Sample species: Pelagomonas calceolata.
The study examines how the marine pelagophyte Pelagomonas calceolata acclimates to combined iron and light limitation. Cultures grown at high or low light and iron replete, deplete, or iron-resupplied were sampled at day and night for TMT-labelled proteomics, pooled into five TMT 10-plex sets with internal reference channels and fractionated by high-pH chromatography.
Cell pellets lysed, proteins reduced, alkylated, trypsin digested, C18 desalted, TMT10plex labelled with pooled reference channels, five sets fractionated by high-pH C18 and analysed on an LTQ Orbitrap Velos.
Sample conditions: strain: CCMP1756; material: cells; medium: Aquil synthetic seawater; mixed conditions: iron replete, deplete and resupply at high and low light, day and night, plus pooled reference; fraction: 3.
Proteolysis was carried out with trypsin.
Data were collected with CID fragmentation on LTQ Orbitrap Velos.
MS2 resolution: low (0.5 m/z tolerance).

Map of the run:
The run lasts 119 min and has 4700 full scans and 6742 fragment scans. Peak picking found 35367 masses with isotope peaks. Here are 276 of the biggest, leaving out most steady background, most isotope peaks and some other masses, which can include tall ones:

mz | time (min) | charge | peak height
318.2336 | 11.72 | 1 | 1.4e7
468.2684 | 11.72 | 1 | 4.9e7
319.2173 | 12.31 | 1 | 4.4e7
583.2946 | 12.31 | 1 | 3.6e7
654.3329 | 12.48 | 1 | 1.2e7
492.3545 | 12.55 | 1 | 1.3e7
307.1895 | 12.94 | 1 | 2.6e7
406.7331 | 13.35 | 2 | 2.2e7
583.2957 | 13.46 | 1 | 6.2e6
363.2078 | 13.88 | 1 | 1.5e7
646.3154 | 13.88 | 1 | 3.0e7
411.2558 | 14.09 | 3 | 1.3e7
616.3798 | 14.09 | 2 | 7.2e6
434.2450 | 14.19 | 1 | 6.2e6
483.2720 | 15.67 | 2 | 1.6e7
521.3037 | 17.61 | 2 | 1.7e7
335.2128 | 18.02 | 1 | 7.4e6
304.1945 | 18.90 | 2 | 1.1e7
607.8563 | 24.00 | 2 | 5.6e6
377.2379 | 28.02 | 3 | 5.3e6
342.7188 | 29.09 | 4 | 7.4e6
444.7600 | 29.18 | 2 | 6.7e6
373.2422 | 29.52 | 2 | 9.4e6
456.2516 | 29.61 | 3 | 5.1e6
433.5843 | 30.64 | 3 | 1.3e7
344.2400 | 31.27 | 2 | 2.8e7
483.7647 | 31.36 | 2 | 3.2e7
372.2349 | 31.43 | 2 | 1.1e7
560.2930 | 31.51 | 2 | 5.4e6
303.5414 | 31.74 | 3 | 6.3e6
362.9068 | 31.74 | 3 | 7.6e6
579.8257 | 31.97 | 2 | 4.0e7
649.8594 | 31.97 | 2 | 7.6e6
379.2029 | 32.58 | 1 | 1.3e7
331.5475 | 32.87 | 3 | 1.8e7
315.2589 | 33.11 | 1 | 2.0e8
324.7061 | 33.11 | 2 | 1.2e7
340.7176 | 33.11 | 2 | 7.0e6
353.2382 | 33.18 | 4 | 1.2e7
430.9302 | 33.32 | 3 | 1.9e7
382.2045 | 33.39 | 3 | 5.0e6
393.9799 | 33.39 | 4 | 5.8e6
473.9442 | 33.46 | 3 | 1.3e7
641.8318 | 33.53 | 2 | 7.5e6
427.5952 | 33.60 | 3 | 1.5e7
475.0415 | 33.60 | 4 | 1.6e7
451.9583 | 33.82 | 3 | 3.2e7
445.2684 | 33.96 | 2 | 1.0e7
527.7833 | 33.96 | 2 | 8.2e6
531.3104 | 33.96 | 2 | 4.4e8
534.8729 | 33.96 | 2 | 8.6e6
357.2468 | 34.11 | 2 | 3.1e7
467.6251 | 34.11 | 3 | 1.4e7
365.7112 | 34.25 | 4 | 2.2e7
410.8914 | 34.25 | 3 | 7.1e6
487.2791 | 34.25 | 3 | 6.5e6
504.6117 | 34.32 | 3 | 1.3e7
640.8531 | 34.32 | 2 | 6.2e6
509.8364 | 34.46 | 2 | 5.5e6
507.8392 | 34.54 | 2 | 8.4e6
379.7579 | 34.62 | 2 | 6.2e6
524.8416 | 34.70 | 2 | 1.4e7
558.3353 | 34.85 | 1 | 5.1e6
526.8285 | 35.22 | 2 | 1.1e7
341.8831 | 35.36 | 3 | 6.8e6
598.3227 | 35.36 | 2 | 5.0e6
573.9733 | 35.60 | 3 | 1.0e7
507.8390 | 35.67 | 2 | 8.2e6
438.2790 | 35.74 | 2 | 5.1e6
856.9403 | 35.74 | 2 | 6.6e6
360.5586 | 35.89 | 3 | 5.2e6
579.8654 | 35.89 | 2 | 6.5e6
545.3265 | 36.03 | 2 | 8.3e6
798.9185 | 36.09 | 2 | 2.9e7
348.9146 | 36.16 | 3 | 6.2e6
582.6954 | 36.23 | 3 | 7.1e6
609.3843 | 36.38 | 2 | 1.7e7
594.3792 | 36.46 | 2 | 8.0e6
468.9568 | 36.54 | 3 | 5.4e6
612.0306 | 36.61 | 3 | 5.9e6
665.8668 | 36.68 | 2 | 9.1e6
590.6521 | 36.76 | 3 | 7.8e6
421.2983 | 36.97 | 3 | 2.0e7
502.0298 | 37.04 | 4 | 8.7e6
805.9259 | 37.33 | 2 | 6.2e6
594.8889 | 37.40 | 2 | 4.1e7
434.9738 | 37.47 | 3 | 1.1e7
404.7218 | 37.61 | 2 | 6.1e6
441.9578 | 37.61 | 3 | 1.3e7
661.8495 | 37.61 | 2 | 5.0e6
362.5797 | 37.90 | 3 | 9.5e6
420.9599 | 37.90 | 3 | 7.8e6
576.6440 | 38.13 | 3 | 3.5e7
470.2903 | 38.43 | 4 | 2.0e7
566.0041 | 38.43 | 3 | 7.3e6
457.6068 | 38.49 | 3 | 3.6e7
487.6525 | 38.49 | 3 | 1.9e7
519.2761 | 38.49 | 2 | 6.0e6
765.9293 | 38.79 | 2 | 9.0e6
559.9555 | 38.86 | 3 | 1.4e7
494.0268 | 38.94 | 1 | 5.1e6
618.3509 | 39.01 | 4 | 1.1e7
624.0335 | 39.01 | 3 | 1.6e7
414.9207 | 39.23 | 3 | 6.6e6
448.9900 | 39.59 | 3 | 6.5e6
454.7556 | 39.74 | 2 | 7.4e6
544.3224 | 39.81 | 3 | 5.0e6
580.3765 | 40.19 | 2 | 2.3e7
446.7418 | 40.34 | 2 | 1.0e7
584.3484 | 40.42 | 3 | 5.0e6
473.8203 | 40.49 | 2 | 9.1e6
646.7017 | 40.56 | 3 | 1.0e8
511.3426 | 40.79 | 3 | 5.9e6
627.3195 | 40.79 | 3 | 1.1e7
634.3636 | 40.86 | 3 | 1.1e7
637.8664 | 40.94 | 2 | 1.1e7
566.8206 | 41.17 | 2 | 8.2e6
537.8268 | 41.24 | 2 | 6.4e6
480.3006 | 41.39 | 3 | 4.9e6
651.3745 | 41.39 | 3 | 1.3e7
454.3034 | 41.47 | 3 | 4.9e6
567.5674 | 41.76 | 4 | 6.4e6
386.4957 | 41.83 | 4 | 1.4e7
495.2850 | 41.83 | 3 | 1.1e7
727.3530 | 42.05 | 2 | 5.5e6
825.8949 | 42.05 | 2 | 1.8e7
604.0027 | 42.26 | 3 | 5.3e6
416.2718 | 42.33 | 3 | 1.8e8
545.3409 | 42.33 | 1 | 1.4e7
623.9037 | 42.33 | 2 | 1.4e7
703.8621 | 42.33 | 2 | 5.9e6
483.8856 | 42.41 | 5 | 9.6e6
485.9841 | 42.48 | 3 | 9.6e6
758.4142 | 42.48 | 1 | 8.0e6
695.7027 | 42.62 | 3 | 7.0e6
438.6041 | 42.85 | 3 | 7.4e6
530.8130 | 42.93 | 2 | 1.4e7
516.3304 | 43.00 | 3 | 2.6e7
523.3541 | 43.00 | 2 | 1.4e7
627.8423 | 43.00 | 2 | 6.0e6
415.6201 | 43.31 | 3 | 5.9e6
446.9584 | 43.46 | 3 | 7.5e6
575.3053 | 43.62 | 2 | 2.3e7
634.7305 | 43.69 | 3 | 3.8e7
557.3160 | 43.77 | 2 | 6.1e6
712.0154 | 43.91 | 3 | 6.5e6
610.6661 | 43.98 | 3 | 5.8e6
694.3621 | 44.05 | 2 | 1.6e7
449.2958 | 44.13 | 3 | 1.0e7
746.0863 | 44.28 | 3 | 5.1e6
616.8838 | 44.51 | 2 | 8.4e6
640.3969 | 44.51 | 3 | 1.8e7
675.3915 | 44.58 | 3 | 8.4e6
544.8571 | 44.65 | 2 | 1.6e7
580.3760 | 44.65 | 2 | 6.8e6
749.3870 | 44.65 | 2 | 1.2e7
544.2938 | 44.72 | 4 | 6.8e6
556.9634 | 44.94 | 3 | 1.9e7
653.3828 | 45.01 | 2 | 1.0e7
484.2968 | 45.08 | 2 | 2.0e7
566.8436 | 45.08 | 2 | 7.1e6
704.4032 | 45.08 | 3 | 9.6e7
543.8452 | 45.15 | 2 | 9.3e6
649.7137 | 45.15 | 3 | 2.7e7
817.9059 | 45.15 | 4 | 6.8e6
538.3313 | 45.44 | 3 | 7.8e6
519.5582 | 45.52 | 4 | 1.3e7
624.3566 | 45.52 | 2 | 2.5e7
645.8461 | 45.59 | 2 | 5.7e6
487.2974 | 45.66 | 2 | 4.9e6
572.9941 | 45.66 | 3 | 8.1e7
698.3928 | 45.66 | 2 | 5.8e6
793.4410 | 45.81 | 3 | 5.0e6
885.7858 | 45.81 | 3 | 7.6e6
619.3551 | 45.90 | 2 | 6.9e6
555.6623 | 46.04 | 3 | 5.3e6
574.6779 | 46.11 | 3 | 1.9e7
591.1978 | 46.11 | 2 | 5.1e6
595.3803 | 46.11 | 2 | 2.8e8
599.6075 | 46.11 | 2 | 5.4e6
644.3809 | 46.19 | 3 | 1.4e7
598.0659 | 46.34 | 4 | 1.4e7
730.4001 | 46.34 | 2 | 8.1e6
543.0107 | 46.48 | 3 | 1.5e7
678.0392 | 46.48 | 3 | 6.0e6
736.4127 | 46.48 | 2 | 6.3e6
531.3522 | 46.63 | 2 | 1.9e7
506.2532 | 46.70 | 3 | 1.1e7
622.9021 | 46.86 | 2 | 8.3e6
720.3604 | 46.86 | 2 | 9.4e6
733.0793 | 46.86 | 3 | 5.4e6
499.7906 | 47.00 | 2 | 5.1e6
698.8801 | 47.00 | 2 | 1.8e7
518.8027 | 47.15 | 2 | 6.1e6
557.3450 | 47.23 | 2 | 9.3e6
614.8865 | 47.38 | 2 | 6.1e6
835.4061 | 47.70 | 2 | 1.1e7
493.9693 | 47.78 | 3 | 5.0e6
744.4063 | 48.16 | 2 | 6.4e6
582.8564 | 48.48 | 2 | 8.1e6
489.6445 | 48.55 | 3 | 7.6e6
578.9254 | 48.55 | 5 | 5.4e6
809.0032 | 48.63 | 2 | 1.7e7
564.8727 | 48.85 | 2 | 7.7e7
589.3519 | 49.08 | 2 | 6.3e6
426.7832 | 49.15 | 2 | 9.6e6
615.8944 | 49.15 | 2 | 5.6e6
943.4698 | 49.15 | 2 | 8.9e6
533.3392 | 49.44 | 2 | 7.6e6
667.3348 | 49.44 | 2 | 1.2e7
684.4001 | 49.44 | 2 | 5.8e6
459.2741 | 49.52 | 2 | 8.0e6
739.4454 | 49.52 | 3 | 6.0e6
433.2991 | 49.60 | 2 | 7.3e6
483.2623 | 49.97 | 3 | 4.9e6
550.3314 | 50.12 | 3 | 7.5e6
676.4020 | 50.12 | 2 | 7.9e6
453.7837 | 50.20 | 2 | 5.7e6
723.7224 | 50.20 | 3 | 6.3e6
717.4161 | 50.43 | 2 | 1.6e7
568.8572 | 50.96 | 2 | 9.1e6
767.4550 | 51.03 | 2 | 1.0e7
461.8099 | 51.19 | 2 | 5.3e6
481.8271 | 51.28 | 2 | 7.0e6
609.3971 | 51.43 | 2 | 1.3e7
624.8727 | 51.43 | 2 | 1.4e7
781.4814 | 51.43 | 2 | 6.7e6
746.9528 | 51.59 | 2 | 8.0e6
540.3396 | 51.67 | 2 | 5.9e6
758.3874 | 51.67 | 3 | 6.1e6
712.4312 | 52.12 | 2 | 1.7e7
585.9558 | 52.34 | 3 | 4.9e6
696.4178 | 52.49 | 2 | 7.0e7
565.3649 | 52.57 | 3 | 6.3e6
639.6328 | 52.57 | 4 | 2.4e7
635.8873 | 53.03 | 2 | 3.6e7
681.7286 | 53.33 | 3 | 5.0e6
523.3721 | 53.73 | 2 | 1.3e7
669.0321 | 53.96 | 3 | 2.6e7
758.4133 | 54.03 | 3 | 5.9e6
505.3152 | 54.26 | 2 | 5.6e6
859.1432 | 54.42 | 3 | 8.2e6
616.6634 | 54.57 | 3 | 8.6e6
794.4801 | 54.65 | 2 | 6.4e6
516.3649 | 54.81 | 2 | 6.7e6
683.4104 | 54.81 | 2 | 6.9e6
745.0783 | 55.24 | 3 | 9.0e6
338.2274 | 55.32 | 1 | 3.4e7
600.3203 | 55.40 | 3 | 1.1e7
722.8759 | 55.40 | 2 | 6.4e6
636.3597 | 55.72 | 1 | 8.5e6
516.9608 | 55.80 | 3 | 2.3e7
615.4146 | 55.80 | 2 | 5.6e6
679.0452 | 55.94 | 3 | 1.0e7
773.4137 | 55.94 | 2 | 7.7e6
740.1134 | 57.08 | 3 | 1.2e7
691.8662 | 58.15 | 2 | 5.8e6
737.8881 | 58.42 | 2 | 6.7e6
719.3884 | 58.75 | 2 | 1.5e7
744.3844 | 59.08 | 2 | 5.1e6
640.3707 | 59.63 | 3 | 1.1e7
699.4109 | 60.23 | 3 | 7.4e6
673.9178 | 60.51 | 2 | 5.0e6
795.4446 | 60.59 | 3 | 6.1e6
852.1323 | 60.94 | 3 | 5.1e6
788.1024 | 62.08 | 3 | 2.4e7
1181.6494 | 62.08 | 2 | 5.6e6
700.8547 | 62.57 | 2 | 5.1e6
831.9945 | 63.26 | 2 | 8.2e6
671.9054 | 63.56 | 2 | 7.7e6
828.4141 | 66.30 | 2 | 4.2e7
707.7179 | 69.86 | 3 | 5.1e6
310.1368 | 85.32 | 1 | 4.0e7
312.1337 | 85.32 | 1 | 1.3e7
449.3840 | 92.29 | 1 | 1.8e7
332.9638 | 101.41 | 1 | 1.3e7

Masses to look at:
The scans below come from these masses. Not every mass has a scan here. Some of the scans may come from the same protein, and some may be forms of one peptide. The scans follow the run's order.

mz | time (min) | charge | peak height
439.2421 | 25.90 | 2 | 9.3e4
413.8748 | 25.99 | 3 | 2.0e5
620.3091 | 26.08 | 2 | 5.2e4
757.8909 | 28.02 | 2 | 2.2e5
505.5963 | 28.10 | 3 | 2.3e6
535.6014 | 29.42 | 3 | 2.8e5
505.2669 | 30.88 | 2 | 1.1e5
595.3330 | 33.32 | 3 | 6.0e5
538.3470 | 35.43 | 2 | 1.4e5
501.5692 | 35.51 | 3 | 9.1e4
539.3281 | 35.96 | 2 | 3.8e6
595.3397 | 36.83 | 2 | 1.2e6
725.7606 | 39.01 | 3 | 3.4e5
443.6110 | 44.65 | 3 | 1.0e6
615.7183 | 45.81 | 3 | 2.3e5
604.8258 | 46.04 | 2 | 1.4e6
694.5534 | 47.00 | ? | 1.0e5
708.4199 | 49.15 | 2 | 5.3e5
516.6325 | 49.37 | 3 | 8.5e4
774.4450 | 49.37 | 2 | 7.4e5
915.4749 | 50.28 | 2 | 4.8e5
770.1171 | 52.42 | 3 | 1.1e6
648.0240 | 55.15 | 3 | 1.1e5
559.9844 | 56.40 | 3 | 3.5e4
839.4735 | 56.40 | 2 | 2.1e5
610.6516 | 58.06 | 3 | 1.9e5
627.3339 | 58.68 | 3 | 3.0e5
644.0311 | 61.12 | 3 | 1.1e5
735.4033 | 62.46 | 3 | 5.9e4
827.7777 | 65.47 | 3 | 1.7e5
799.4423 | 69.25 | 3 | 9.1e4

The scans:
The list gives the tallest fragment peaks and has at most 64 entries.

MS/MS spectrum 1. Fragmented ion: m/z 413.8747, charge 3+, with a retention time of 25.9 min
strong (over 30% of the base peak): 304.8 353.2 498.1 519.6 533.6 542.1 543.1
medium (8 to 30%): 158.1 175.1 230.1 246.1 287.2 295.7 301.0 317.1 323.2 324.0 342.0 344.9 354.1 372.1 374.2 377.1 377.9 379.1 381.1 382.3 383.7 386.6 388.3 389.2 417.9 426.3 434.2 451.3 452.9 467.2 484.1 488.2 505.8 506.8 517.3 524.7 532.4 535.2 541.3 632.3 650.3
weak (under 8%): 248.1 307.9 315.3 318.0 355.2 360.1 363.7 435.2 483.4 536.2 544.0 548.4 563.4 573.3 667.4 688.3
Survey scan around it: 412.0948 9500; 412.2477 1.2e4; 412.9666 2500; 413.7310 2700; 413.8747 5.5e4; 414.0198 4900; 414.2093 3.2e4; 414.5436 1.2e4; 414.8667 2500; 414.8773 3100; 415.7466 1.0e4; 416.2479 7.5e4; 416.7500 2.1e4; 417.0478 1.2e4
Fragment ions: 353.2 = b4++; 533.6 = b7++; 498.1 = b6++; 535.2 = y4+; 295.7 = b3++; 175.1 = y1+; 434.2 = b2+; 650.3 = y5+; 417.9 = b5++; 287.2 = b1+; 246.1 = y2+; 158.1 = y1-NH3+; 536.2 = y4+ isotope; 573.3 = b3-NH3+
Putative peptide: (tmt)-GFRDEC(cam)AR
P(correct): 0.95
From: DNA-directed RNA polymerase RBP11-like dimerisation domain-containing protein (PCAL00307_LOCUS19905, A0A7S4A5Q2)

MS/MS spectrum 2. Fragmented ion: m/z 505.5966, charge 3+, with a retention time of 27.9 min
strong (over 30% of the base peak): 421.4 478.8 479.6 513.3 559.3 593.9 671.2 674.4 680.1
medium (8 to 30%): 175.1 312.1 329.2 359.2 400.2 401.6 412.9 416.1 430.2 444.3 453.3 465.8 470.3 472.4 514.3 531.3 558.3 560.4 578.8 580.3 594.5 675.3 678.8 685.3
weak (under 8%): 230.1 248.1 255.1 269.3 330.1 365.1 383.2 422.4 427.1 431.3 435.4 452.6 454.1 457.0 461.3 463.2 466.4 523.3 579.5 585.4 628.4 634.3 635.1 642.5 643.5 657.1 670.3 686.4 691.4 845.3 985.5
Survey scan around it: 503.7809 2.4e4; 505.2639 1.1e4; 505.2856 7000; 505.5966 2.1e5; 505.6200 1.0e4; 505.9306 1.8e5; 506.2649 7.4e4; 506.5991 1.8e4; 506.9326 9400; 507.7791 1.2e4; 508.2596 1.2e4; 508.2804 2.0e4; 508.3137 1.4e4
Fragment ions: 478.8 = y9++; 421.4 = y8++; 559.3 = b3+; 513.3 = y5+; 593.9 = b9++; 671.2 = b11++; 674.4 = b4+; 400.2 = y4+; 329.2 = y3+; 312.1 = y3-NH3+; 514.3 = y5+ isotope; 558.3 = b8++; 560.4 = b3+ isotope; 685.3 = y7+; 430.2 = b2+; 675.3 = b4+ isotope; 444.3 = b6++; 359.2 = b1+; 531.3 = a3+; 578.8 = y11++; 175.1 = y1+; 628.4 = y6+; 686.4 = y7+ isotope; 431.3 = b2+ isotope; 383.2 = y4-NH3+; 642.5 = b10++
Putative peptide: (tmt)-EAEDRGDIAPGR
P(correct): 0.99
From: Cysteine synthase (PCAL00307_LOCUS2905, A0A7S3ZMB8)

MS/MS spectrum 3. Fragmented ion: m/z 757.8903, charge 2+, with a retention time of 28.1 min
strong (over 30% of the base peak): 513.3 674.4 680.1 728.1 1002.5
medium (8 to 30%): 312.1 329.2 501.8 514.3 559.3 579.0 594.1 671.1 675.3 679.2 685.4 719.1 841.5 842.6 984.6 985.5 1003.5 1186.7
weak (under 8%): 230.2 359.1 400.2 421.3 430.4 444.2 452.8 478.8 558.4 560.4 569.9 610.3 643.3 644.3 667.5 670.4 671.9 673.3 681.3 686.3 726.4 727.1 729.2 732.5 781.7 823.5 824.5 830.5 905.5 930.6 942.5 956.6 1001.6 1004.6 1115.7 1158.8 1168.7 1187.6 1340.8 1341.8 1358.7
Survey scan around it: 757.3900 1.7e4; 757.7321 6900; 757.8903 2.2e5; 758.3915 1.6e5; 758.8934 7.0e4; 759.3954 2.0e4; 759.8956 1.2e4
The same neutral mass as scan 2, at another charge and at about the same time. Shared peaks include that scan's b11++, y3+, y4+, y5+, y7+, y8++, y9++ and y11++.
Fragment ions: 513.3 = y5+; 1002.5 = b7+; 674.4 = b4+; 1003.5 = b7+ isotope; 579.0 = y11++; 685.4 = y7+; 514.3 = y5+ isotope; 841.5 = y8+; 675.3 = b4+ isotope; 329.2 = y3+; 559.3 = b3+; 671.1 = b11++; 842.6 = y8+ isotope; 984.6 = b7-H2O+; 594.1 = b9++; 501.8 = b7++; 312.1 = y3-NH3+; 1186.7 = b9+; 824.5 = y8-NH3+; 421.3 = y8++; 686.3 = y7+ isotope; 359.1 = b1+; 478.8 = y9++; 1340.8 = b11+; 1187.6 = b9+ isotope; 956.6 = y9+; 400.2 = y4+; 430.4 = b2+; 1115.7 = b8+; 667.5 = y7-H2O+; 823.5 = y8-H2O+; 830.5 = b5+; 1341.8 = b11+ isotope; 610.3 = y6-H2O+; 560.4 = b3+ isotope; 1168.7 = b9-H2O+
Putative peptide: (tmt)-EAEDRGDIAPGR
P(correct): 0.99
From: Cysteine synthase (PCAL00307_LOCUS2905, A0A7S3ZMB8)

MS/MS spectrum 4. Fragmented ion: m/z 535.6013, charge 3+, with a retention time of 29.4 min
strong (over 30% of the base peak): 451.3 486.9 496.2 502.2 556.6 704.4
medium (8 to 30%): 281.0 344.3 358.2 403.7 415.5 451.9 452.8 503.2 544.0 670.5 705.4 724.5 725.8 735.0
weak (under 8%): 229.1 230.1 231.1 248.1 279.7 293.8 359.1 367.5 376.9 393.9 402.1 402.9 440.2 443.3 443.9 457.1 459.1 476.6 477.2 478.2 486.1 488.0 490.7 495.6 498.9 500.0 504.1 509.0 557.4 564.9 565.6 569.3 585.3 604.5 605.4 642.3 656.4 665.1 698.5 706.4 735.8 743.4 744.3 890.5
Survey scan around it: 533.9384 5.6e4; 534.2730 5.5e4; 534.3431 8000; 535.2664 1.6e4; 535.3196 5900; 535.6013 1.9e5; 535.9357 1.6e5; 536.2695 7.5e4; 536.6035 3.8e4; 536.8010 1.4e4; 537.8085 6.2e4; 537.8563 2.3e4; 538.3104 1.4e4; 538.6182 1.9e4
Fragment ions: 451.3 = b6++; 486.9 = b7++; 704.4 = y6+; 496.2 = b11+++; 358.2 = b4++; 705.4 = y6+ isotope; 477.2 = y4+; 743.4 = b11++; 890.5 = y8+
Putative peptide: (tmt)-AREEADARPMET
P(correct): 0.99
From: DNA-directed RNA polymerase RBP11-like dimerisation domain-containing protein (PCAL00307_LOCUS19905, A0A7S4A5Q2)

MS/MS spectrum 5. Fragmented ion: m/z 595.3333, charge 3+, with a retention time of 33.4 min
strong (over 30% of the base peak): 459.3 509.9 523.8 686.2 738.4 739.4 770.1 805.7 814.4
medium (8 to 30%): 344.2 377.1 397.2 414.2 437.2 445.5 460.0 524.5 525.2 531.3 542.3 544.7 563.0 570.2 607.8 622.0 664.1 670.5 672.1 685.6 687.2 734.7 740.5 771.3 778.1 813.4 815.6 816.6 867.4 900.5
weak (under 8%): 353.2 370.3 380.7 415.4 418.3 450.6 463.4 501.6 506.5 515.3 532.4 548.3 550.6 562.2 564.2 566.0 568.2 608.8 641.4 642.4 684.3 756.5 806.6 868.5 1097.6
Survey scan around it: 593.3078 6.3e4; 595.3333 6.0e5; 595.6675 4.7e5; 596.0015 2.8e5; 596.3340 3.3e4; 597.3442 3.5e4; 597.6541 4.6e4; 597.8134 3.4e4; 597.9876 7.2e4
Fragment ions: 686.2 = b10++; 738.4 = y7+; 523.8 = b7++; 459.3 = b6++; 770.1 = b12++; 739.4 = y7+ isotope; 805.7 = b13++; 622.0 = b9++; 414.2 = y4+; 542.3 = y5+; 531.3 = b3+; 734.7 = y13++ or b11++; 344.2 = b4++; 867.4 = y8+; 397.2 = y4-NH3+; 900.5 = b6-NH3+; 641.4 = y6+; 868.5 = y8+ isotope; 1097.6 = y10+; 418.3 = b2+; 532.4 = b3+ isotope; 415.4 = y4+ isotope
Putative peptide: (tmt)-STLRTEEPVQPAAR
P(correct): 0.99
From: PDEase domain-containing protein (PCAL00307_LOCUS10839, A0A7S3ZVT2)

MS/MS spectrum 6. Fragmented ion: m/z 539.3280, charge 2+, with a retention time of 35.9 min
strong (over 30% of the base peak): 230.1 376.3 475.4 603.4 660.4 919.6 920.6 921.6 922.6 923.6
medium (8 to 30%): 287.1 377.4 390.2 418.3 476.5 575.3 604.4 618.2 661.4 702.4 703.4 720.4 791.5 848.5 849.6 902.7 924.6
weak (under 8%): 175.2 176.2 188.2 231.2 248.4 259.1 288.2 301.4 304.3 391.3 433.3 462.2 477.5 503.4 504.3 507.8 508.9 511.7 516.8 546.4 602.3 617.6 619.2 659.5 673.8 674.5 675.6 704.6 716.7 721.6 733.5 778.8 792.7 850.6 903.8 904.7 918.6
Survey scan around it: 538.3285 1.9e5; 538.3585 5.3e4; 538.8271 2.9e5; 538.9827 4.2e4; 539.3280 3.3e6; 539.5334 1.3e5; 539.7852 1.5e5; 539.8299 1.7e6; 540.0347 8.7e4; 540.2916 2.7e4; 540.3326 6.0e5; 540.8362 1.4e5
Fragment ions: 376.3 = y1+; 603.4 = y4+; 475.4 = y2+; 660.4 = y5+; 702.4 = b6+; 287.1 = b1+; 418.3 = b2+; 390.2 = a2+; 661.4 = y5+ isotope; 791.5 = y6+; 604.4 = y4+ isotope; 377.4 = y1+ isotope; 703.4 = b6+ isotope; 575.3 = a5+; 476.5 = y2+ isotope; 792.7 = y6+ isotope; 546.4 = y3+; 504.3 = a4+; 259.1 = a1+
Putative peptide: (tmt)-GMGGAVK(tmt)
P(correct): 0.98
From: Cysteine synthase (PCAL00307_LOCUS2905, A0A7S3ZMB8)

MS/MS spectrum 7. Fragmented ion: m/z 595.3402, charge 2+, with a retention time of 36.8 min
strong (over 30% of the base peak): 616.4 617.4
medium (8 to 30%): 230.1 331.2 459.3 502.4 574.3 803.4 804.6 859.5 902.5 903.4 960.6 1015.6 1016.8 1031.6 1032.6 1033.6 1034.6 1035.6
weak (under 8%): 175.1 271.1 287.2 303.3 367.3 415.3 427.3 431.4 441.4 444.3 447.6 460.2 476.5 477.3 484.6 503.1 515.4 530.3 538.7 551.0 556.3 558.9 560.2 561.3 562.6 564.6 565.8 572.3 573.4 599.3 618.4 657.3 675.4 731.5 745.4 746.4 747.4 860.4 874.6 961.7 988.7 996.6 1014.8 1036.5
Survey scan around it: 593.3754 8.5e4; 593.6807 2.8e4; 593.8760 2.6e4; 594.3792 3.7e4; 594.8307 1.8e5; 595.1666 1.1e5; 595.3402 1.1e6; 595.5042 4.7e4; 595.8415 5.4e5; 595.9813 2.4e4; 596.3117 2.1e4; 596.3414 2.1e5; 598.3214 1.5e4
Fragment ions: 616.4 = y6+; 617.4 = y6+ isotope; 902.5 = b7+; 803.4 = b6+; 459.3 = b2+; 1015.6 = b8+; 331.2 = b1+; 903.4 = b7+ isotope; 574.3 = b3+; 804.6 = b6+ isotope; 859.5 = y8+; 746.4 = b5+; 460.2 = b2+ isotope; 175.1 = y1+; 556.3 = b3-H2O+; 271.1 = y2-NH3+; 731.5 = y7+; 675.4 = b4+; 444.3 = y4+; 515.4 = y5+; 657.3 = b4-H2O+; 441.4 = b2-H2O+; 427.3 = y4-NH3+; 303.3 = a1+; 860.4 = y8+ isotope; 747.4 = b5+ isotope; 599.3 = y6-NH3+; 431.4 = a2+
Putative peptide: (tmt)-TQDTAGVLR
P(correct): 0.99
From: cysteine--tRNA ligase (PCAL00307_LOCUS13996, A0A7S4E920)

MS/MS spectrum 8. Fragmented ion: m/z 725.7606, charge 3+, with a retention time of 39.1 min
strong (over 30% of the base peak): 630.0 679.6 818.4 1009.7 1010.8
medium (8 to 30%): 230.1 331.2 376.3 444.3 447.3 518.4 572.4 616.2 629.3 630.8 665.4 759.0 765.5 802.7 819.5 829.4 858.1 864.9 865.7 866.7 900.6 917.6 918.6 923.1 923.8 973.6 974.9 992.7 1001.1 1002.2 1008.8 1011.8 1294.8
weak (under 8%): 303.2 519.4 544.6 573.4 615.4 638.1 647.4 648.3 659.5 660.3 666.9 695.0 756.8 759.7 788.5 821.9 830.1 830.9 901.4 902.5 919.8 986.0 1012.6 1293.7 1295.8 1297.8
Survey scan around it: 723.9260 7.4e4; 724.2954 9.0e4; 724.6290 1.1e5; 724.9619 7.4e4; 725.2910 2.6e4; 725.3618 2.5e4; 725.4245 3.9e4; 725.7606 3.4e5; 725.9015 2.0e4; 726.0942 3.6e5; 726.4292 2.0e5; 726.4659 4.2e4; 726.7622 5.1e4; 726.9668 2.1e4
Fragment ions: 818.4 = y6+; 679.6 = b9++; 630.0 = b8++; 802.7 = y12++; 518.4 = y3+; 829.4 = b12++; 866.7 = y13++; 572.4 = b3+; 444.3 = b2+; 917.6 = y7+; 819.5 = y6+ isotope; 759.0 = y11++; 376.3 = y1+; 447.3 = y2+; 331.2 = b1+; 864.9 = b13++; 900.6 = b14++; 923.1 = y14++; 647.4 = y4+; 695.0 = y9++; 659.5 = b4+; 303.2 = a1+; 638.1 = y8++; 519.4 = y3+ isotope; 573.4 = b3+ isotope
Putative peptide: (tmt)-TLQSGANK(tmt)VGNEAAK(tmt)
P(correct): 0.99
From: Uncharacterized protein (PECAL_2P07980, A0A8J2SCA6)

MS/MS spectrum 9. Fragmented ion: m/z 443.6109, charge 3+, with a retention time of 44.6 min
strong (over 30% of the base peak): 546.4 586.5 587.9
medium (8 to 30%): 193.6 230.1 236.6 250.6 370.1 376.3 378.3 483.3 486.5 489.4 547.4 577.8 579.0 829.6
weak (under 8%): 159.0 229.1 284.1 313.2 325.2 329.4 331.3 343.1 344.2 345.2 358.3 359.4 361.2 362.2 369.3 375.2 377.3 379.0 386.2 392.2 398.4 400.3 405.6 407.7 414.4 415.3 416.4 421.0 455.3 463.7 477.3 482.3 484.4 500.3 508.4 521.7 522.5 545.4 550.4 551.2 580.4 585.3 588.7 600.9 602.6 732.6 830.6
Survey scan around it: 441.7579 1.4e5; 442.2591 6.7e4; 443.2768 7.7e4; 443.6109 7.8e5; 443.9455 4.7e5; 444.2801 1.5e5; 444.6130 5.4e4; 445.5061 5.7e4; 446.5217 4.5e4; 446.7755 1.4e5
Fragment ions: 546.4 = y3+; 483.3 = b2-NH3+; 376.3 = y1+; 547.4 = y3+ isotope; 250.6 = b2++; 489.4 = y2+; 193.6 = b1++; 829.6 = y5+; 484.4 = b2-NH3+ isotope; 377.3 = y1+ isotope; 830.6 = y5+ isotope; 386.2 = b1+; 500.3 = b2+; 159.0 = immonium W; 732.6 = y4+
Putative peptide: (tmt)-RNPWGLK(tmt)
P(correct): 0.99
From: Cytochrome c oxidase subunit 1 (cox1, A0A7U0QG68)

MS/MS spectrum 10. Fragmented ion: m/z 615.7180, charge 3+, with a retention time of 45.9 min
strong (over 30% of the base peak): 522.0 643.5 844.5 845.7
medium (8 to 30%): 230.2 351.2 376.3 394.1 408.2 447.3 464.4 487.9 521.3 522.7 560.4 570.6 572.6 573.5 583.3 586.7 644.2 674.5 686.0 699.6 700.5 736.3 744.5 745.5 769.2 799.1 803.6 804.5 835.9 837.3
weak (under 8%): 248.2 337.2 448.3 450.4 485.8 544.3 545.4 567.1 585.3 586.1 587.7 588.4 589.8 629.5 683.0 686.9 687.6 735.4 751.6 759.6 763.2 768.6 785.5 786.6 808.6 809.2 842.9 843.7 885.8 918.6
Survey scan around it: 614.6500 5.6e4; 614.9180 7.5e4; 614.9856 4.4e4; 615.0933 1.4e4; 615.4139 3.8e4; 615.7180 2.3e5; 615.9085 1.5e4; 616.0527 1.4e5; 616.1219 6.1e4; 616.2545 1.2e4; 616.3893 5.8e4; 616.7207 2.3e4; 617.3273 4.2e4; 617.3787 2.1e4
Fragment ions: 522.0 = b5++; 643.5 = b7++; 586.7 = b6++; 447.3 = y2+; 803.6 = y5+; 464.4 = b4++; 376.3 = y1+; 560.4 = y3+; 674.5 = y4+; 351.2 = b2++; 804.5 = y5+ isotope; 735.4 = b9++; 918.6 = y6+; 448.3 = y2+ isotope; 751.6 = y9++
Putative peptide: (tmt)-NK(tmt)IIDENLAK(tmt)
P(correct): 0.99
From: G10 protein (PCAL00307_LOCUS104, A0A7S4E2C3)

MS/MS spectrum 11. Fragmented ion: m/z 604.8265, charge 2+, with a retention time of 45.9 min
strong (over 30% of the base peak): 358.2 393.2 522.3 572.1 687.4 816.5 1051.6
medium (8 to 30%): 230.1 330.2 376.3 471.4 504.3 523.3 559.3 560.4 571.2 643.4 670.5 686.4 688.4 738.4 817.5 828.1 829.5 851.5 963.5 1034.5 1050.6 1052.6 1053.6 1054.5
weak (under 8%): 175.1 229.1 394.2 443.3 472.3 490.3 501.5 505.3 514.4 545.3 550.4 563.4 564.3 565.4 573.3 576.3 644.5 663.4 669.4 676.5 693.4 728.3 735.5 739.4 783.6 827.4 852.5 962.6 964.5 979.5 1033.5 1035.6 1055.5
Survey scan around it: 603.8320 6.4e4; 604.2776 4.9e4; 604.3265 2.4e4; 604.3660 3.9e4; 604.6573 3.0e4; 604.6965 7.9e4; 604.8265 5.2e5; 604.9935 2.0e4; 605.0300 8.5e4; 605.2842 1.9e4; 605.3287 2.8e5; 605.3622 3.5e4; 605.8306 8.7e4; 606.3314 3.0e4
Fragment ions: 687.4 = b4+; 522.3 = y4+; 816.5 = b5+; 393.2 = y3+; 358.2 = b1+; 688.4 = b4+ isotope; 523.3 = y4+ isotope; 851.5 = y7+; 963.5 = b6+; 817.5 = b5+ isotope; 376.3 = y3-NH3+; 471.4 = b2+; 738.4 = y6+; 1034.5 = b7+; 670.5 = b4-NH3+; 504.3 = y4-H2O+; 330.2 = a1+; 964.5 = b6+ isotope; 852.5 = y7+ isotope; 1035.6 = b7+ isotope; 443.3 = a2+; 175.1 = y1+; 394.2 = y3+ isotope; 229.1 = y2-NH3+; 739.4 = y6+ isotope; 669.4 = b4-H2O+
Putative peptide: (tmt)-QITDEFAR
P(correct): 0.99
From: Uncharacterized protein (PCAL00307_LOCUS3248, A0A7S3ZMB4)

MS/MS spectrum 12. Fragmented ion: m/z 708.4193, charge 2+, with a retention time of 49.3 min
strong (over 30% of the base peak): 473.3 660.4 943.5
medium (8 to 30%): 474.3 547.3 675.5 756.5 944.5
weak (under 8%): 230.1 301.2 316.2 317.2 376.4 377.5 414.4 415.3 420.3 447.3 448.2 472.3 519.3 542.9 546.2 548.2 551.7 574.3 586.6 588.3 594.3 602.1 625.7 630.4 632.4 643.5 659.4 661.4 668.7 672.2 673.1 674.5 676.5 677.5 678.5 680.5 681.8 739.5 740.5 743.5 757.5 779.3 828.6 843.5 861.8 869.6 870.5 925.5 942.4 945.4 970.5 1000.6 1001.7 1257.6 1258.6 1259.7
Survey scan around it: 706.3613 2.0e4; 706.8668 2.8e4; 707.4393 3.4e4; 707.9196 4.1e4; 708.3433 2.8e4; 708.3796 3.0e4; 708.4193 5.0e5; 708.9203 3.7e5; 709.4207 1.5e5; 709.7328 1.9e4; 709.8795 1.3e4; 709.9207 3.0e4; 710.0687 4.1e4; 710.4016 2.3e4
Fragment ions: 473.3 = y2+; 943.5 = b7+; 660.4 = b4+; 944.5 = b7+ isotope; 474.3 = y2+ isotope; 547.3 = b3+; 756.5 = y5+; 659.4 = y4+; 661.4 = b4+ isotope; 757.5 = b5+; 376.4 = y1+; 448.2 = b2+; 869.6 = y6+; 548.2 = b3+ isotope; 519.3 = a3+; 317.2 = b1+; 870.5 = y6+ isotope; 377.5 = y1+ isotope
Putative peptide: (tmt)-SMVLPADPK(tmt)
P(correct): 0.99
From: Flavodoxin-like domain-containing protein (PECAL_5P12680, A0A8J2SZ30)

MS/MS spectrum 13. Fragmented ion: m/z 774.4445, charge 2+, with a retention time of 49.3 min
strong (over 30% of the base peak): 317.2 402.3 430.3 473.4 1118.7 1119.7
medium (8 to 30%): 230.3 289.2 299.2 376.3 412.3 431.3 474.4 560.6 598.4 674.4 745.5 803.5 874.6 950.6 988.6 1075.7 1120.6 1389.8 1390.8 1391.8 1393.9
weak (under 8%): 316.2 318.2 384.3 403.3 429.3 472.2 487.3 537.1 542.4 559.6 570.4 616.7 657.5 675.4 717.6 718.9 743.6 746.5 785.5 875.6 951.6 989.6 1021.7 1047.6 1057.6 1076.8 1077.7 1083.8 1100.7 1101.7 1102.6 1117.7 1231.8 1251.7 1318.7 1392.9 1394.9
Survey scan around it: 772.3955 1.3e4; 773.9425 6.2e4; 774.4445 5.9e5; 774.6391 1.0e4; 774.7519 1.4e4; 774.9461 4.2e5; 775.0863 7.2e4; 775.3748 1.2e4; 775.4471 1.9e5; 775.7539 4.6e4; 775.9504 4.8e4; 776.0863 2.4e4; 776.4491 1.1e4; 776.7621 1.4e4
Fragment ions: 1118.7 = y8+; 1119.7 = y8+ isotope; 430.3 = b2+; 473.4 = y2+; 317.2 = b1+; 402.3 = a2+; 674.4 = y4+; 874.6 = b6+; 803.5 = y5+; 950.6 = y6+; 1075.7 = b8+; 745.5 = b5+; 412.3 = b2-H2O+; 289.2 = a1+; 598.4 = b4+; 474.4 = y2+ isotope; 431.3 = b2+ isotope; 988.6 = b7+; 376.3 = y1+; 675.4 = y4+ isotope; 875.6 = b6+ isotope; 1021.7 = y7+; 1076.8 = b8+ isotope; 989.6 = b7+ isotope; 1101.7 = y8-NH3+; 951.6 = y6+ isotope; 1231.8 = y9+; 1102.6 = y8-NH3+ isotope; 542.4 = y3-H2O+; 717.6 = a5+; 1100.7 = y8-H2O+; 746.5 = b5+ isotope; 785.5 = y5-H2O+; 1047.6 = a8+; 570.4 = a4+; 1057.6 = b8-H2O+; 657.5 = y4-NH3+
Putative peptide: (tmt)-SIPAFENSPK(tmt)
P(correct): 0.99
From: V-type proton ATPase subunit (PCAL00307_LOCUS10871, A0A7S3ZVT8)

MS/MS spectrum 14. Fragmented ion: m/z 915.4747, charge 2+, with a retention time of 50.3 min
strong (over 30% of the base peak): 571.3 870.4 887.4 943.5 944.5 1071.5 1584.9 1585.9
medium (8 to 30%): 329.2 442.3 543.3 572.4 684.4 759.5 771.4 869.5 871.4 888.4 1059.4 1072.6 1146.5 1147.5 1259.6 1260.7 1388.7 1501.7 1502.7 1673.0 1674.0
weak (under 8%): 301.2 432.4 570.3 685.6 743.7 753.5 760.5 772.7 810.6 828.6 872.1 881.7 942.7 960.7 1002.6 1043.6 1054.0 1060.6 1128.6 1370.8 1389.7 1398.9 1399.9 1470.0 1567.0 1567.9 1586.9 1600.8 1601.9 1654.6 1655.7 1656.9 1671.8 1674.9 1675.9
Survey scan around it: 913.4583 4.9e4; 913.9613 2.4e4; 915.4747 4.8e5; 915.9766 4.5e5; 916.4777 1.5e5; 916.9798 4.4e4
Fragment ions: 943.5 = b7+; 870.4 = y8-NH3+; 571.3 = b3+; 887.4 = y8+; 1584.9 = b13+; 944.5 = b7+ isotope; 1071.5 = b8+; 1585.9 = b13+ isotope; 684.4 = b4+; 1146.5 = y11+; 871.4 = y8-NH3+ isotope; 1501.7 = y14+; 869.5 = y8-H2O+; 759.5 = y7+; 1259.6 = y12+; 329.2 = b1+; 1147.5 = y11+ isotope; 1059.4 = y10+; 442.3 = b2+; 771.4 = b5+; 1072.6 = b8+ isotope; 1502.7 = y14+ isotope; 1260.7 = y12+ isotope; 572.4 = b3+ isotope; 888.4 = y8+ isotope; 1388.7 = y13+; 543.3 = a3+; 828.6 = b6+; 301.2 = a1+; 1399.9 = b11+ isotope; 1398.9 = b11+; 1389.7 = y13+ isotope; 760.5 = y7+ isotope; 432.4 = y4+; 1060.6 = y10+ isotope; 685.6 = b4+ isotope; 1656.9 = b14+ isotope; 1370.8 = a11+; 1655.7 = b14+; 1043.6 = a8+; 810.6 = b6-H2O+; 753.5 = b5-H2O+
Putative peptide: (tmt)-VLELSGDQPTEADAR
P(correct): 0.99
From: Uncharacterized protein (PECAL_1P27620, A0A8J2WUN7)

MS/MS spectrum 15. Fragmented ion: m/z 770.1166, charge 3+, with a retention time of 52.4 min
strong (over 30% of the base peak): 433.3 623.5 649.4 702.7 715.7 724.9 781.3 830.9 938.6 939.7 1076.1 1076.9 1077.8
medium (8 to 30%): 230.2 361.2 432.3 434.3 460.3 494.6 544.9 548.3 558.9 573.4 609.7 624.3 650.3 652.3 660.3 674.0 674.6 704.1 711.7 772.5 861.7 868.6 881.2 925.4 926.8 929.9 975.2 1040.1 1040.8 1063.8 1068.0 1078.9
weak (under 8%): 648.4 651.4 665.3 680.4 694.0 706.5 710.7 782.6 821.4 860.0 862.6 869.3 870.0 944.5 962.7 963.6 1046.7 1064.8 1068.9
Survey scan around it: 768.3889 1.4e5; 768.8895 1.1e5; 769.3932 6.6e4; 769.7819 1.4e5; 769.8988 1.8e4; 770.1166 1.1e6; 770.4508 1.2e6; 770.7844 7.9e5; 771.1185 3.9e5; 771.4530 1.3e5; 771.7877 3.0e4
Fragment ions: 433.3 = y2+; 830.9 = b11++; 724.9 = b9++; 938.6 = b13++; 649.4 = y4+; 781.3 = b10++; 715.7 = b9-H2O++; 623.5 = b7++; 674.0 = b8++; 434.3 = y2+ isotope; 925.4 = y13++; 558.9 = b6++; 548.3 = y3+; 460.3 = b2+; 868.6 = y12++; 573.4 = b3+; 361.2 = b1+; 650.3 = y4+ isotope; 432.3 = a2+; 494.6 = b5++; 881.2 = b12++; 962.7 = y7+; 821.4 = b11-H2O++; 944.5 = y7-H2O+; 963.6 = y7+ isotope; 1046.7 = y8-NH3+
Putative peptide: (tmt)-MVIGK(tmt)EETTIVTDGK(tmt)
P(correct): 0.99
From: Uncharacterized protein (PCAL00307_LOCUS4176, A0A7S3ZNC5)

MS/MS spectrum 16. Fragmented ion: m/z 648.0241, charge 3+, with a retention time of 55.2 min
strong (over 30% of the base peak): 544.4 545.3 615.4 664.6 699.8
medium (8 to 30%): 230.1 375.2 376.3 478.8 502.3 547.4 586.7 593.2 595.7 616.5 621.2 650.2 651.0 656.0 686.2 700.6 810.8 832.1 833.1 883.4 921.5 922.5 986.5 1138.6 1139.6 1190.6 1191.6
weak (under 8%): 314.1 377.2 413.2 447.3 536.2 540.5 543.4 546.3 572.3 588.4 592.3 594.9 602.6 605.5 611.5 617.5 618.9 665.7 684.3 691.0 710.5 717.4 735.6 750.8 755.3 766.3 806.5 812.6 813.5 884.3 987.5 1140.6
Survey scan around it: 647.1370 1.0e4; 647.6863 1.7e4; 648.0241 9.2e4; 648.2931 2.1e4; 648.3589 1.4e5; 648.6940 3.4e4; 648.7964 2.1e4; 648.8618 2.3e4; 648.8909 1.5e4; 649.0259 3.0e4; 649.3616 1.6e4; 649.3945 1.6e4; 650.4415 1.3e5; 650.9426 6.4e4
Fragment ions: 544.4 = y3+; 664.6 = b9++; 699.8 = b10++ or y11++; 615.4 = y4+; 376.3 = y1+; 1190.6 = b8+; 616.5 = y4+ isotope; 986.5 = b6+; 595.7 = b8++; 593.2 = y9++; 1191.6 = b8+ isotope; 478.8 = y7++; 650.2 = y10++; 987.5 = b6+ isotope; 377.2 = y1+ isotope; 447.3 = y2+
Putative peptide: (tmt)-EWVLNDGFHAPAK(tmt)
P(correct): 0.99
From: SnoaL-like domain-containing protein (PECAL_1P07860, A0A8J2WDX5)

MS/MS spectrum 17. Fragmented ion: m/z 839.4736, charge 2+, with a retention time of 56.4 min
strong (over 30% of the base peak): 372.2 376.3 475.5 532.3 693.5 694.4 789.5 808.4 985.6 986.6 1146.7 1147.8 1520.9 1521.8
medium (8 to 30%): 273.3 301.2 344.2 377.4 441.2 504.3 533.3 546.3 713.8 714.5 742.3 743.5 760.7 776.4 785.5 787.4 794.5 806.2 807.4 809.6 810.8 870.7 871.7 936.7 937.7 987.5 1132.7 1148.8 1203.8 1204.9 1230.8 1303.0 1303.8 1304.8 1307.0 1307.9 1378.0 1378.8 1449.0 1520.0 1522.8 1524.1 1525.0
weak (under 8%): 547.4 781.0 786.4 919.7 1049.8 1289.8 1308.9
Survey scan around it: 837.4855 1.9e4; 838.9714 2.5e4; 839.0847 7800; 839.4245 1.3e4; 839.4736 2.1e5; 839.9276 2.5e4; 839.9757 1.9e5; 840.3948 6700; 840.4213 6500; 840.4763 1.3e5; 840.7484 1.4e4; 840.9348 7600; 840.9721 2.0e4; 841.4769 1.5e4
Fragment ions: 693.5 = y4+; 985.6 = b7+; 1146.7 = y8+; 532.3 = b3+; 376.3 = y1+; 986.6 = b7+ isotope; 1147.8 = y8+ isotope; 694.4 = y4+ isotope; 475.5 = y2+; 372.2 = b2+; 808.4 = y5+; 1303.0 = b10+; 301.2 = b1+; 504.3 = a3+; 1303.8 = b10+ isotope; 742.3 = b5+; 1203.8 = b9+; 546.3 = y3+; 1204.9 = b9+ isotope; 936.7 = y6+; 1378.0 = y10+; 870.7 = b6+; 1132.7 = b8+; 809.6 = y5+ isotope; 533.3 = b3+ isotope; 714.5 = a5+; 344.2 = a2+; 273.3 = a1+; 937.7 = y6+ isotope; 377.4 = y1+ isotope; 743.5 = b5+ isotope; 871.7 = b6+ isotope; 1049.8 = y7+; 547.4 = y3+ isotope; 1289.8 = y9-NH3+; 919.7 = y6-NH3+
Putative peptide: (tmt)-AAC(cam)PLQDFAVK(tmt)
P(correct): 0.99
From: aspartyl aminopeptidase (PECAL_2P14360, A0A8J2SKY2)

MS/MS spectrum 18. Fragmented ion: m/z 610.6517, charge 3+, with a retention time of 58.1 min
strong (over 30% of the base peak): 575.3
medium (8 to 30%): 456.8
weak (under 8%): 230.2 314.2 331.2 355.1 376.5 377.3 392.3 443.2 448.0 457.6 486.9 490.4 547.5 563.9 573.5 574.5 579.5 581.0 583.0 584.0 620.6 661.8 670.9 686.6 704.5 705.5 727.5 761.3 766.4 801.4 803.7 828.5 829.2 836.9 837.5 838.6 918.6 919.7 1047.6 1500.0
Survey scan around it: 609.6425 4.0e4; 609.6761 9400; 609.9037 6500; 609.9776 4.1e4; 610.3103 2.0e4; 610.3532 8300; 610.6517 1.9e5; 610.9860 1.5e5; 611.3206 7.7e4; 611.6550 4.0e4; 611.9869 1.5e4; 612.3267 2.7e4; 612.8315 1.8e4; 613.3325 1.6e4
Fragment ions: 456.8 = y6++; 918.6 = b6+; 704.5 = b4+; 392.3 = y5++; 919.7 = b6+ isotope; 574.5 = b3-NH3+; 828.5 = b11++; 377.3 = b1+; 490.4 = b2+; 705.5 = b4+ isotope; 1047.6 = b7+
Putative peptide: (tmt)-FITLVDEC(cam)YERR
P(correct): 0.99
From: AAA+ ATPase domain-containing protein (PECAL_4P05640, A0A8J2WZ47)

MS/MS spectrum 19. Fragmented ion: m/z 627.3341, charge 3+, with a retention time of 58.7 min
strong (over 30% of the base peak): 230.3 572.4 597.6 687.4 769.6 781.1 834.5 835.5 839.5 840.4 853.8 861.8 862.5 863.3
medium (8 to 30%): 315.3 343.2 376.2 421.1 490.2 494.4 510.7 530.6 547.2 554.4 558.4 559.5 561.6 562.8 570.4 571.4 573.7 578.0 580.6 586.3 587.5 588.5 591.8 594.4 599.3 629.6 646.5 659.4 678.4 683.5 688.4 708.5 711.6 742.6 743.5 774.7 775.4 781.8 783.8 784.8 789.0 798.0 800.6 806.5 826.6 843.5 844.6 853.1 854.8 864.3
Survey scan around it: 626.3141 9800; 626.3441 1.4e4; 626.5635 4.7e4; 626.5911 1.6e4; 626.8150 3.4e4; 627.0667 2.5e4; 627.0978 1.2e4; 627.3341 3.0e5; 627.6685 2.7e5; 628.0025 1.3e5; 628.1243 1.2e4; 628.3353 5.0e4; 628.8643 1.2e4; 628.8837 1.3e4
Fragment ions: 597.6 = y9++; 687.4 = b4+; 853.8 = b12++; 834.5 = b5+; 769.6 = y12++; 835.5 = b5+ isotope; 688.4 = b4+ isotope; 646.5 = b9++ or y5+; 558.4 = b3+; 343.2 = b1+; 806.5 = a5+; 561.6 = b7++; 510.7 = b6++; 315.3 = a1+; 789.0 = b11++; 659.4 = a4+
Putative peptide: (tmt)-ITNEFWTLGERER
P(correct): 0.70
Could also be: other, 0.30
From: PDEase domain-containing protein (PCAL00307_LOCUS10839, A0A7S3ZVT2), if the peptide is right

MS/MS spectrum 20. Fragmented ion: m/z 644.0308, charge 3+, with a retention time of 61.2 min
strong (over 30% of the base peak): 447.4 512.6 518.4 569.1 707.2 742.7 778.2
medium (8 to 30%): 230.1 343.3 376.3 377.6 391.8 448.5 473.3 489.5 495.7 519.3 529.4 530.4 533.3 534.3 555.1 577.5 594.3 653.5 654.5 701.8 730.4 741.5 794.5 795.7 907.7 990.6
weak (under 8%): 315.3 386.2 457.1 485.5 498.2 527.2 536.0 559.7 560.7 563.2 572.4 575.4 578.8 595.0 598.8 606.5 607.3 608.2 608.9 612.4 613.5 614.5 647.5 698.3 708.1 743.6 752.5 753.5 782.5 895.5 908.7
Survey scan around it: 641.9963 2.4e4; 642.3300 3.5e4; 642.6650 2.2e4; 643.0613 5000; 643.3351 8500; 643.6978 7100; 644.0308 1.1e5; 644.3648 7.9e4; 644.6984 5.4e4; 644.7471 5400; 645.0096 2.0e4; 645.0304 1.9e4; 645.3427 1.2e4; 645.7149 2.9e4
Fragment ions: 569.1 = b9++; 512.6 = b8++; 707.2 = b11++; 742.7 = b12++; 447.4 = y2+; 518.4 = y3+; 778.2 = b13++; 794.5 = y5+; 376.3 = y1+; 519.3 = y3+ isotope; 391.8 = b6++; 795.7 = y5+ isotope; 907.7 = y6+; 782.5 = b6+; 895.5 = b7+; 908.7 = y6+ isotope; 647.5 = y4+
Putative peptide: (tmt)-GSHDGVLQLFEAAK(tmt)
P(correct): 0.99
From: Uncharacterized protein (PCAL00307_LOCUS21966, A0A7S4EDW6)

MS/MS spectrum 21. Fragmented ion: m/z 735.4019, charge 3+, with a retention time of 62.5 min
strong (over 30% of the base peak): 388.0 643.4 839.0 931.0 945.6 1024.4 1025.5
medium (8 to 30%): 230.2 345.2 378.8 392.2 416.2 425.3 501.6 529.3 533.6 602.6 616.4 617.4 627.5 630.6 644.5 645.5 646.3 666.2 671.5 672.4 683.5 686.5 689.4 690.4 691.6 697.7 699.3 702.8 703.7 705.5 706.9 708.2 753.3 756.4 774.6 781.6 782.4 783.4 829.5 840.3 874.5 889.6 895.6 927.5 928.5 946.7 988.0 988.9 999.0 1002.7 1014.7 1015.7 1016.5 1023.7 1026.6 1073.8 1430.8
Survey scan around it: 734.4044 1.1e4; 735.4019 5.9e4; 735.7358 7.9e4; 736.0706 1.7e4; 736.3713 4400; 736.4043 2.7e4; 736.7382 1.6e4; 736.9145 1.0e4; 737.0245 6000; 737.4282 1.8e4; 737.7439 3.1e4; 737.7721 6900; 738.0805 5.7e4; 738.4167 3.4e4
Fragment ions: 388.0 = y4++; 643.4 = b4+; 945.6 = b7+; 1015.7 = b14++; 345.2 = b1+; 666.2 = y9++; 630.6 = y8++; 416.2 = b2+; 874.5 = b6+; 706.9 = b11-H2O++; 946.7 = b7+ isotope; 781.6 = y11++; 529.3 = b3+; 774.6 = y4+; 1073.8 = y7+; 644.5 = b4+ isotope; 889.6 = y5+; 927.5 = b7-H2O+; 1002.7 = y6+; 686.5 = a5+; 1430.8 = b11+; 627.5 = y3-H2O+; 928.5 = b7-H2O+ isotope
Putative peptide: (tmt)-DALNAC(cam)AWAIDELK(tmt)R
P(correct): 0.99
From: MOCS2B (PECAL_5P22390, A0A8J2X6C3)

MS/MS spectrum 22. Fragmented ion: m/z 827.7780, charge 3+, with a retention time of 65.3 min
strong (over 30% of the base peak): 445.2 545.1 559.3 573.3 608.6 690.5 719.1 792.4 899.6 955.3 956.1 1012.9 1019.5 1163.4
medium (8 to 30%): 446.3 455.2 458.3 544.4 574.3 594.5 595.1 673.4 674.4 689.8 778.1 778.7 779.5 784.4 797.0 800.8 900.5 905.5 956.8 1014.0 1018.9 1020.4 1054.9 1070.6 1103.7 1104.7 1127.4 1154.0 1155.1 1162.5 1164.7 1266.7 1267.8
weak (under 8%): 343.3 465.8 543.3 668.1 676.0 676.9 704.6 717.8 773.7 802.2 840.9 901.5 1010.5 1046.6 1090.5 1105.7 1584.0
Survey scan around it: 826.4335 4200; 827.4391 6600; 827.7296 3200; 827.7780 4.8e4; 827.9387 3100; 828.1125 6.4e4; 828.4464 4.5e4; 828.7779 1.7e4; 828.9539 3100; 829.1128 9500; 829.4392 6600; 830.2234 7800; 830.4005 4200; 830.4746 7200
Fragment ions: 792.4 = b9++; 899.6 = y8+; 608.6 = b6++; 1019.5 = b13++; 955.3 = y14++; 445.2 = y4+; 559.3 = b5++; 573.3 = b3+; 1012.9 = y15++; 1103.7 = y10+; 900.5 = y8+ isotope; 905.5 = b11++; 458.3 = b2+; 1266.7 = y11+; 673.4 = y6+; 1267.8 = y11+ isotope; 1104.7 = y10+ isotope; 1054.9 = b14++; 446.3 = y4+ isotope; 1154.0 = b16++; 574.3 = b3+ isotope; 784.4 = y7-H2O+; 674.4 = y6+ isotope; 1046.6 = y9+; 1090.5 = b15++; 465.8 = b4++; 343.3 = b1+; 840.9 = b10++
Putative peptide: (tmt)-IDDK(tmt)WVYGFPELDAAQR
P(correct): 0.99
From: Semialdehyde dehydrogenase NAD-binding domain-containing protein (PECAL_5P22370, A0A8J2X2H7)

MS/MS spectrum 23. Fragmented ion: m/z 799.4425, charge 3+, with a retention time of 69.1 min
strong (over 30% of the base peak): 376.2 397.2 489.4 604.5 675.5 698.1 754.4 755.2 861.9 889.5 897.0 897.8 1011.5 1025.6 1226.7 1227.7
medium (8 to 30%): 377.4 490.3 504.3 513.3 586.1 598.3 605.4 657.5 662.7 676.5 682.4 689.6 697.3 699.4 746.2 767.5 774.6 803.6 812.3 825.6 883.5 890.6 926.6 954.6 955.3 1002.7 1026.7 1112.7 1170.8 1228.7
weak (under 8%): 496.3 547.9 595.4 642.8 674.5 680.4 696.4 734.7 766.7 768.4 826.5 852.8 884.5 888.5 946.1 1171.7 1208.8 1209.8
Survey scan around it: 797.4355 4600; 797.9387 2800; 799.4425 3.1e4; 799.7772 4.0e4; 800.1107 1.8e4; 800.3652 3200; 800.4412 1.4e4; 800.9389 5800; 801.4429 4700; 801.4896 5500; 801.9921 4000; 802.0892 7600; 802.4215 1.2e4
Fragment ions: 1011.5 = b17++; 675.5 = y4+; 861.9 = b14++; 604.5 = y3+; 376.2 = y1+; 1226.7 = b9+; 1025.6 = b7+; 698.1 = b11++; 489.4 = y2+; 897.0 = b15++; 1227.7 = b9+ isotope; 889.5 = y6+; 754.4 = b12++; 812.3 = b13++; 586.1 = y9++; 605.4 = y3+ isotope; 1026.7 = b7+ isotope; 676.5 = y4+ isotope; 662.7 = b10++; 825.6 = b5+; 890.6 = y6+ isotope; 774.6 = y5+; 513.3 = b7++; 490.3 = y2+ isotope; 1002.7 = y7+; 657.5 = y4-H2O+; 954.6 = b16++; 1170.8 = y9+; 377.4 = y1+ isotope; 926.6 = b6+; 1112.7 = b8+; 1171.7 = y9+ isotope; 696.4 = b4+; 1208.8 = b9-H2O+; 595.4 = b3+; 1209.8 = b9-H2O+ isotope; 826.5 = b5+ isotope; 642.8 = y10++
Putative peptide: (tmt)-AFFTETVSNPALDVADIK(tmt)
P(correct): 0.99
From: O-acetylhomoserine aminocarboxypropyltransferase (PCAL00307_LOCUS1086, A0A7S3ZJY0)

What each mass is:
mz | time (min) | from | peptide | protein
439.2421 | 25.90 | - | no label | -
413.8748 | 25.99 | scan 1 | (tmt)-GFRDEC(cam)AR | DNA-directed RNA polymerase RBP11-like dimerisation domain-containing protein (A0A7S4A5Q2)
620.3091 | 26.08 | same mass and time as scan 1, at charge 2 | (tmt)-GFRDEC(cam)AR | DNA-directed RNA polymerase RBP11-like dimerisation domain-containing protein (A0A7S4A5Q2)
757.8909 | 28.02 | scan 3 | (tmt)-EAEDRGDIAPGR | Cysteine synthase (A0A7S3ZMB8)
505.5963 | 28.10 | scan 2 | (tmt)-EAEDRGDIAPGR | Cysteine synthase (A0A7S3ZMB8)
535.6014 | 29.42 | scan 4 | (tmt)-AREEADARPMET | DNA-directed RNA polymerase RBP11-like dimerisation domain-containing protein (A0A7S4A5Q2)
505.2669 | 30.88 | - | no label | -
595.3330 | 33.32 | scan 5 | (tmt)-STLRTEEPVQPAAR | PDEase domain-containing protein (A0A7S3ZVT2)
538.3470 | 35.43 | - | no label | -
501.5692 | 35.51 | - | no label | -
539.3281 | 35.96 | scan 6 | (tmt)-GMGGAVK(tmt) | Cysteine synthase (A0A7S3ZMB8)
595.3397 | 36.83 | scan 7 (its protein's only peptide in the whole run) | (tmt)-TQDTAGVLR | cysteine--tRNA ligase (A0A7S4E920) (rests on one peptide)
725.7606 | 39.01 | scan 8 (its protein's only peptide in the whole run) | (tmt)-TLQSGANK(tmt)VGNEAAK(tmt) | Uncharacterized protein (A0A8J2SCA6) (rests on one peptide)
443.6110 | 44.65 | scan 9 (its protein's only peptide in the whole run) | (tmt)-RNPWGLK(tmt) | cox1 (rests on one peptide)
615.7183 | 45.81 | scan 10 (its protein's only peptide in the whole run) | (tmt)-NK(tmt)IIDENLAK(tmt) | G10 protein (A0A7S4E2C3) (rests on one peptide)
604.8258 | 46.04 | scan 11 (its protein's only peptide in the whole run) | (tmt)-QITDEFAR | Uncharacterized protein (A0A7S3ZMB4) (rests on one peptide)
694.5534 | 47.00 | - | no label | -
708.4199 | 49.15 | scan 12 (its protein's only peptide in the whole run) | (tmt)-SMVLPADPK(tmt) | Flavodoxin-like domain-containing protein (A0A8J2SZ30) (rests on one peptide)
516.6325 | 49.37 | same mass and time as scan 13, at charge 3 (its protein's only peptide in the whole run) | (tmt)-SIPAFENSPK(tmt) | V-type proton ATPase subunit (A0A7S3ZVT8) (rests on one peptide)
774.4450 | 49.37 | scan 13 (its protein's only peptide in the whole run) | (tmt)-SIPAFENSPK(tmt) | V-type proton ATPase subunit (A0A7S3ZVT8) (rests on one peptide)
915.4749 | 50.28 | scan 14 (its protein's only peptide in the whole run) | (tmt)-VLELSGDQPTEADAR | Uncharacterized protein (A0A8J2WUN7) (rests on one peptide)
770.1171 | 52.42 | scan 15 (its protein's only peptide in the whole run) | (tmt)-MVIGK(tmt)EETTIVTDGK(tmt) | Uncharacterized protein (A0A7S3ZNC5) (rests on one peptide)
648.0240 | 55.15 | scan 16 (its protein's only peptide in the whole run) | (tmt)-EWVLNDGFHAPAK(tmt) | SnoaL-like domain-containing protein (A0A8J2WDX5) (rests on one peptide)
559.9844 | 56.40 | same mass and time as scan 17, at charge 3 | (tmt)-AAC(cam)PLQDFAVK(tmt) | aspartyl aminopeptidase (A0A8J2SKY2)
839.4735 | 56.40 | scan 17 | (tmt)-AAC(cam)PLQDFAVK(tmt) | aspartyl aminopeptidase (A0A8J2SKY2)
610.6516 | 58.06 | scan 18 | (tmt)-FITLVDEC(cam)YERR | AAA+ ATPase domain-containing protein (A0A8J2WZ47)
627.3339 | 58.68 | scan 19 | (tmt)-ITNEFWTLGERER (uncertain) | PDEase domain-containing protein (A0A7S3ZVT2), if the peptide is right
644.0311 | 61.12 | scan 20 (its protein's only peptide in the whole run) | (tmt)-GSHDGVLQLFEAAK(tmt) | Uncharacterized protein (A0A7S4EDW6) (rests on one peptide)
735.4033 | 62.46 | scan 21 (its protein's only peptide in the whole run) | (tmt)-DALNAC(cam)AWAIDELK(tmt)R | MOCS2B (A0A8J2X6C3) (rests on one peptide)
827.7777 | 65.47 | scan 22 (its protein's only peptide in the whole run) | (tmt)-IDDK(tmt)WVYGFPELDAAQR | Semialdehyde dehydrogenase NAD-binding domain-containing protein (A0A8J2X2H7) (rests on one peptide)
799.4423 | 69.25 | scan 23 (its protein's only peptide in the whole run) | (tmt)-AFFTETVSNPALDVADIK(tmt) | O-acetylhomoserine aminocarboxypropyltransferase (A0A7S3ZJY0) (rests on one peptide)

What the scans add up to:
- Scans 1 and 4: 2 peptides of DNA-directed RNA polymerase RBP11-like dimerisation domain-containing protein (PCAL00307_LOCUS19905, A0A7S4A5Q2). These scans cover residues 104-123 of its 123 residues.
- Scans 2, 3 and 6: 2 peptides of Cysteine synthase (PCAL00307_LOCUS2905, A0A7S3ZMB8). These scans cover residues 85-96 and 153-159 of its 351 residues.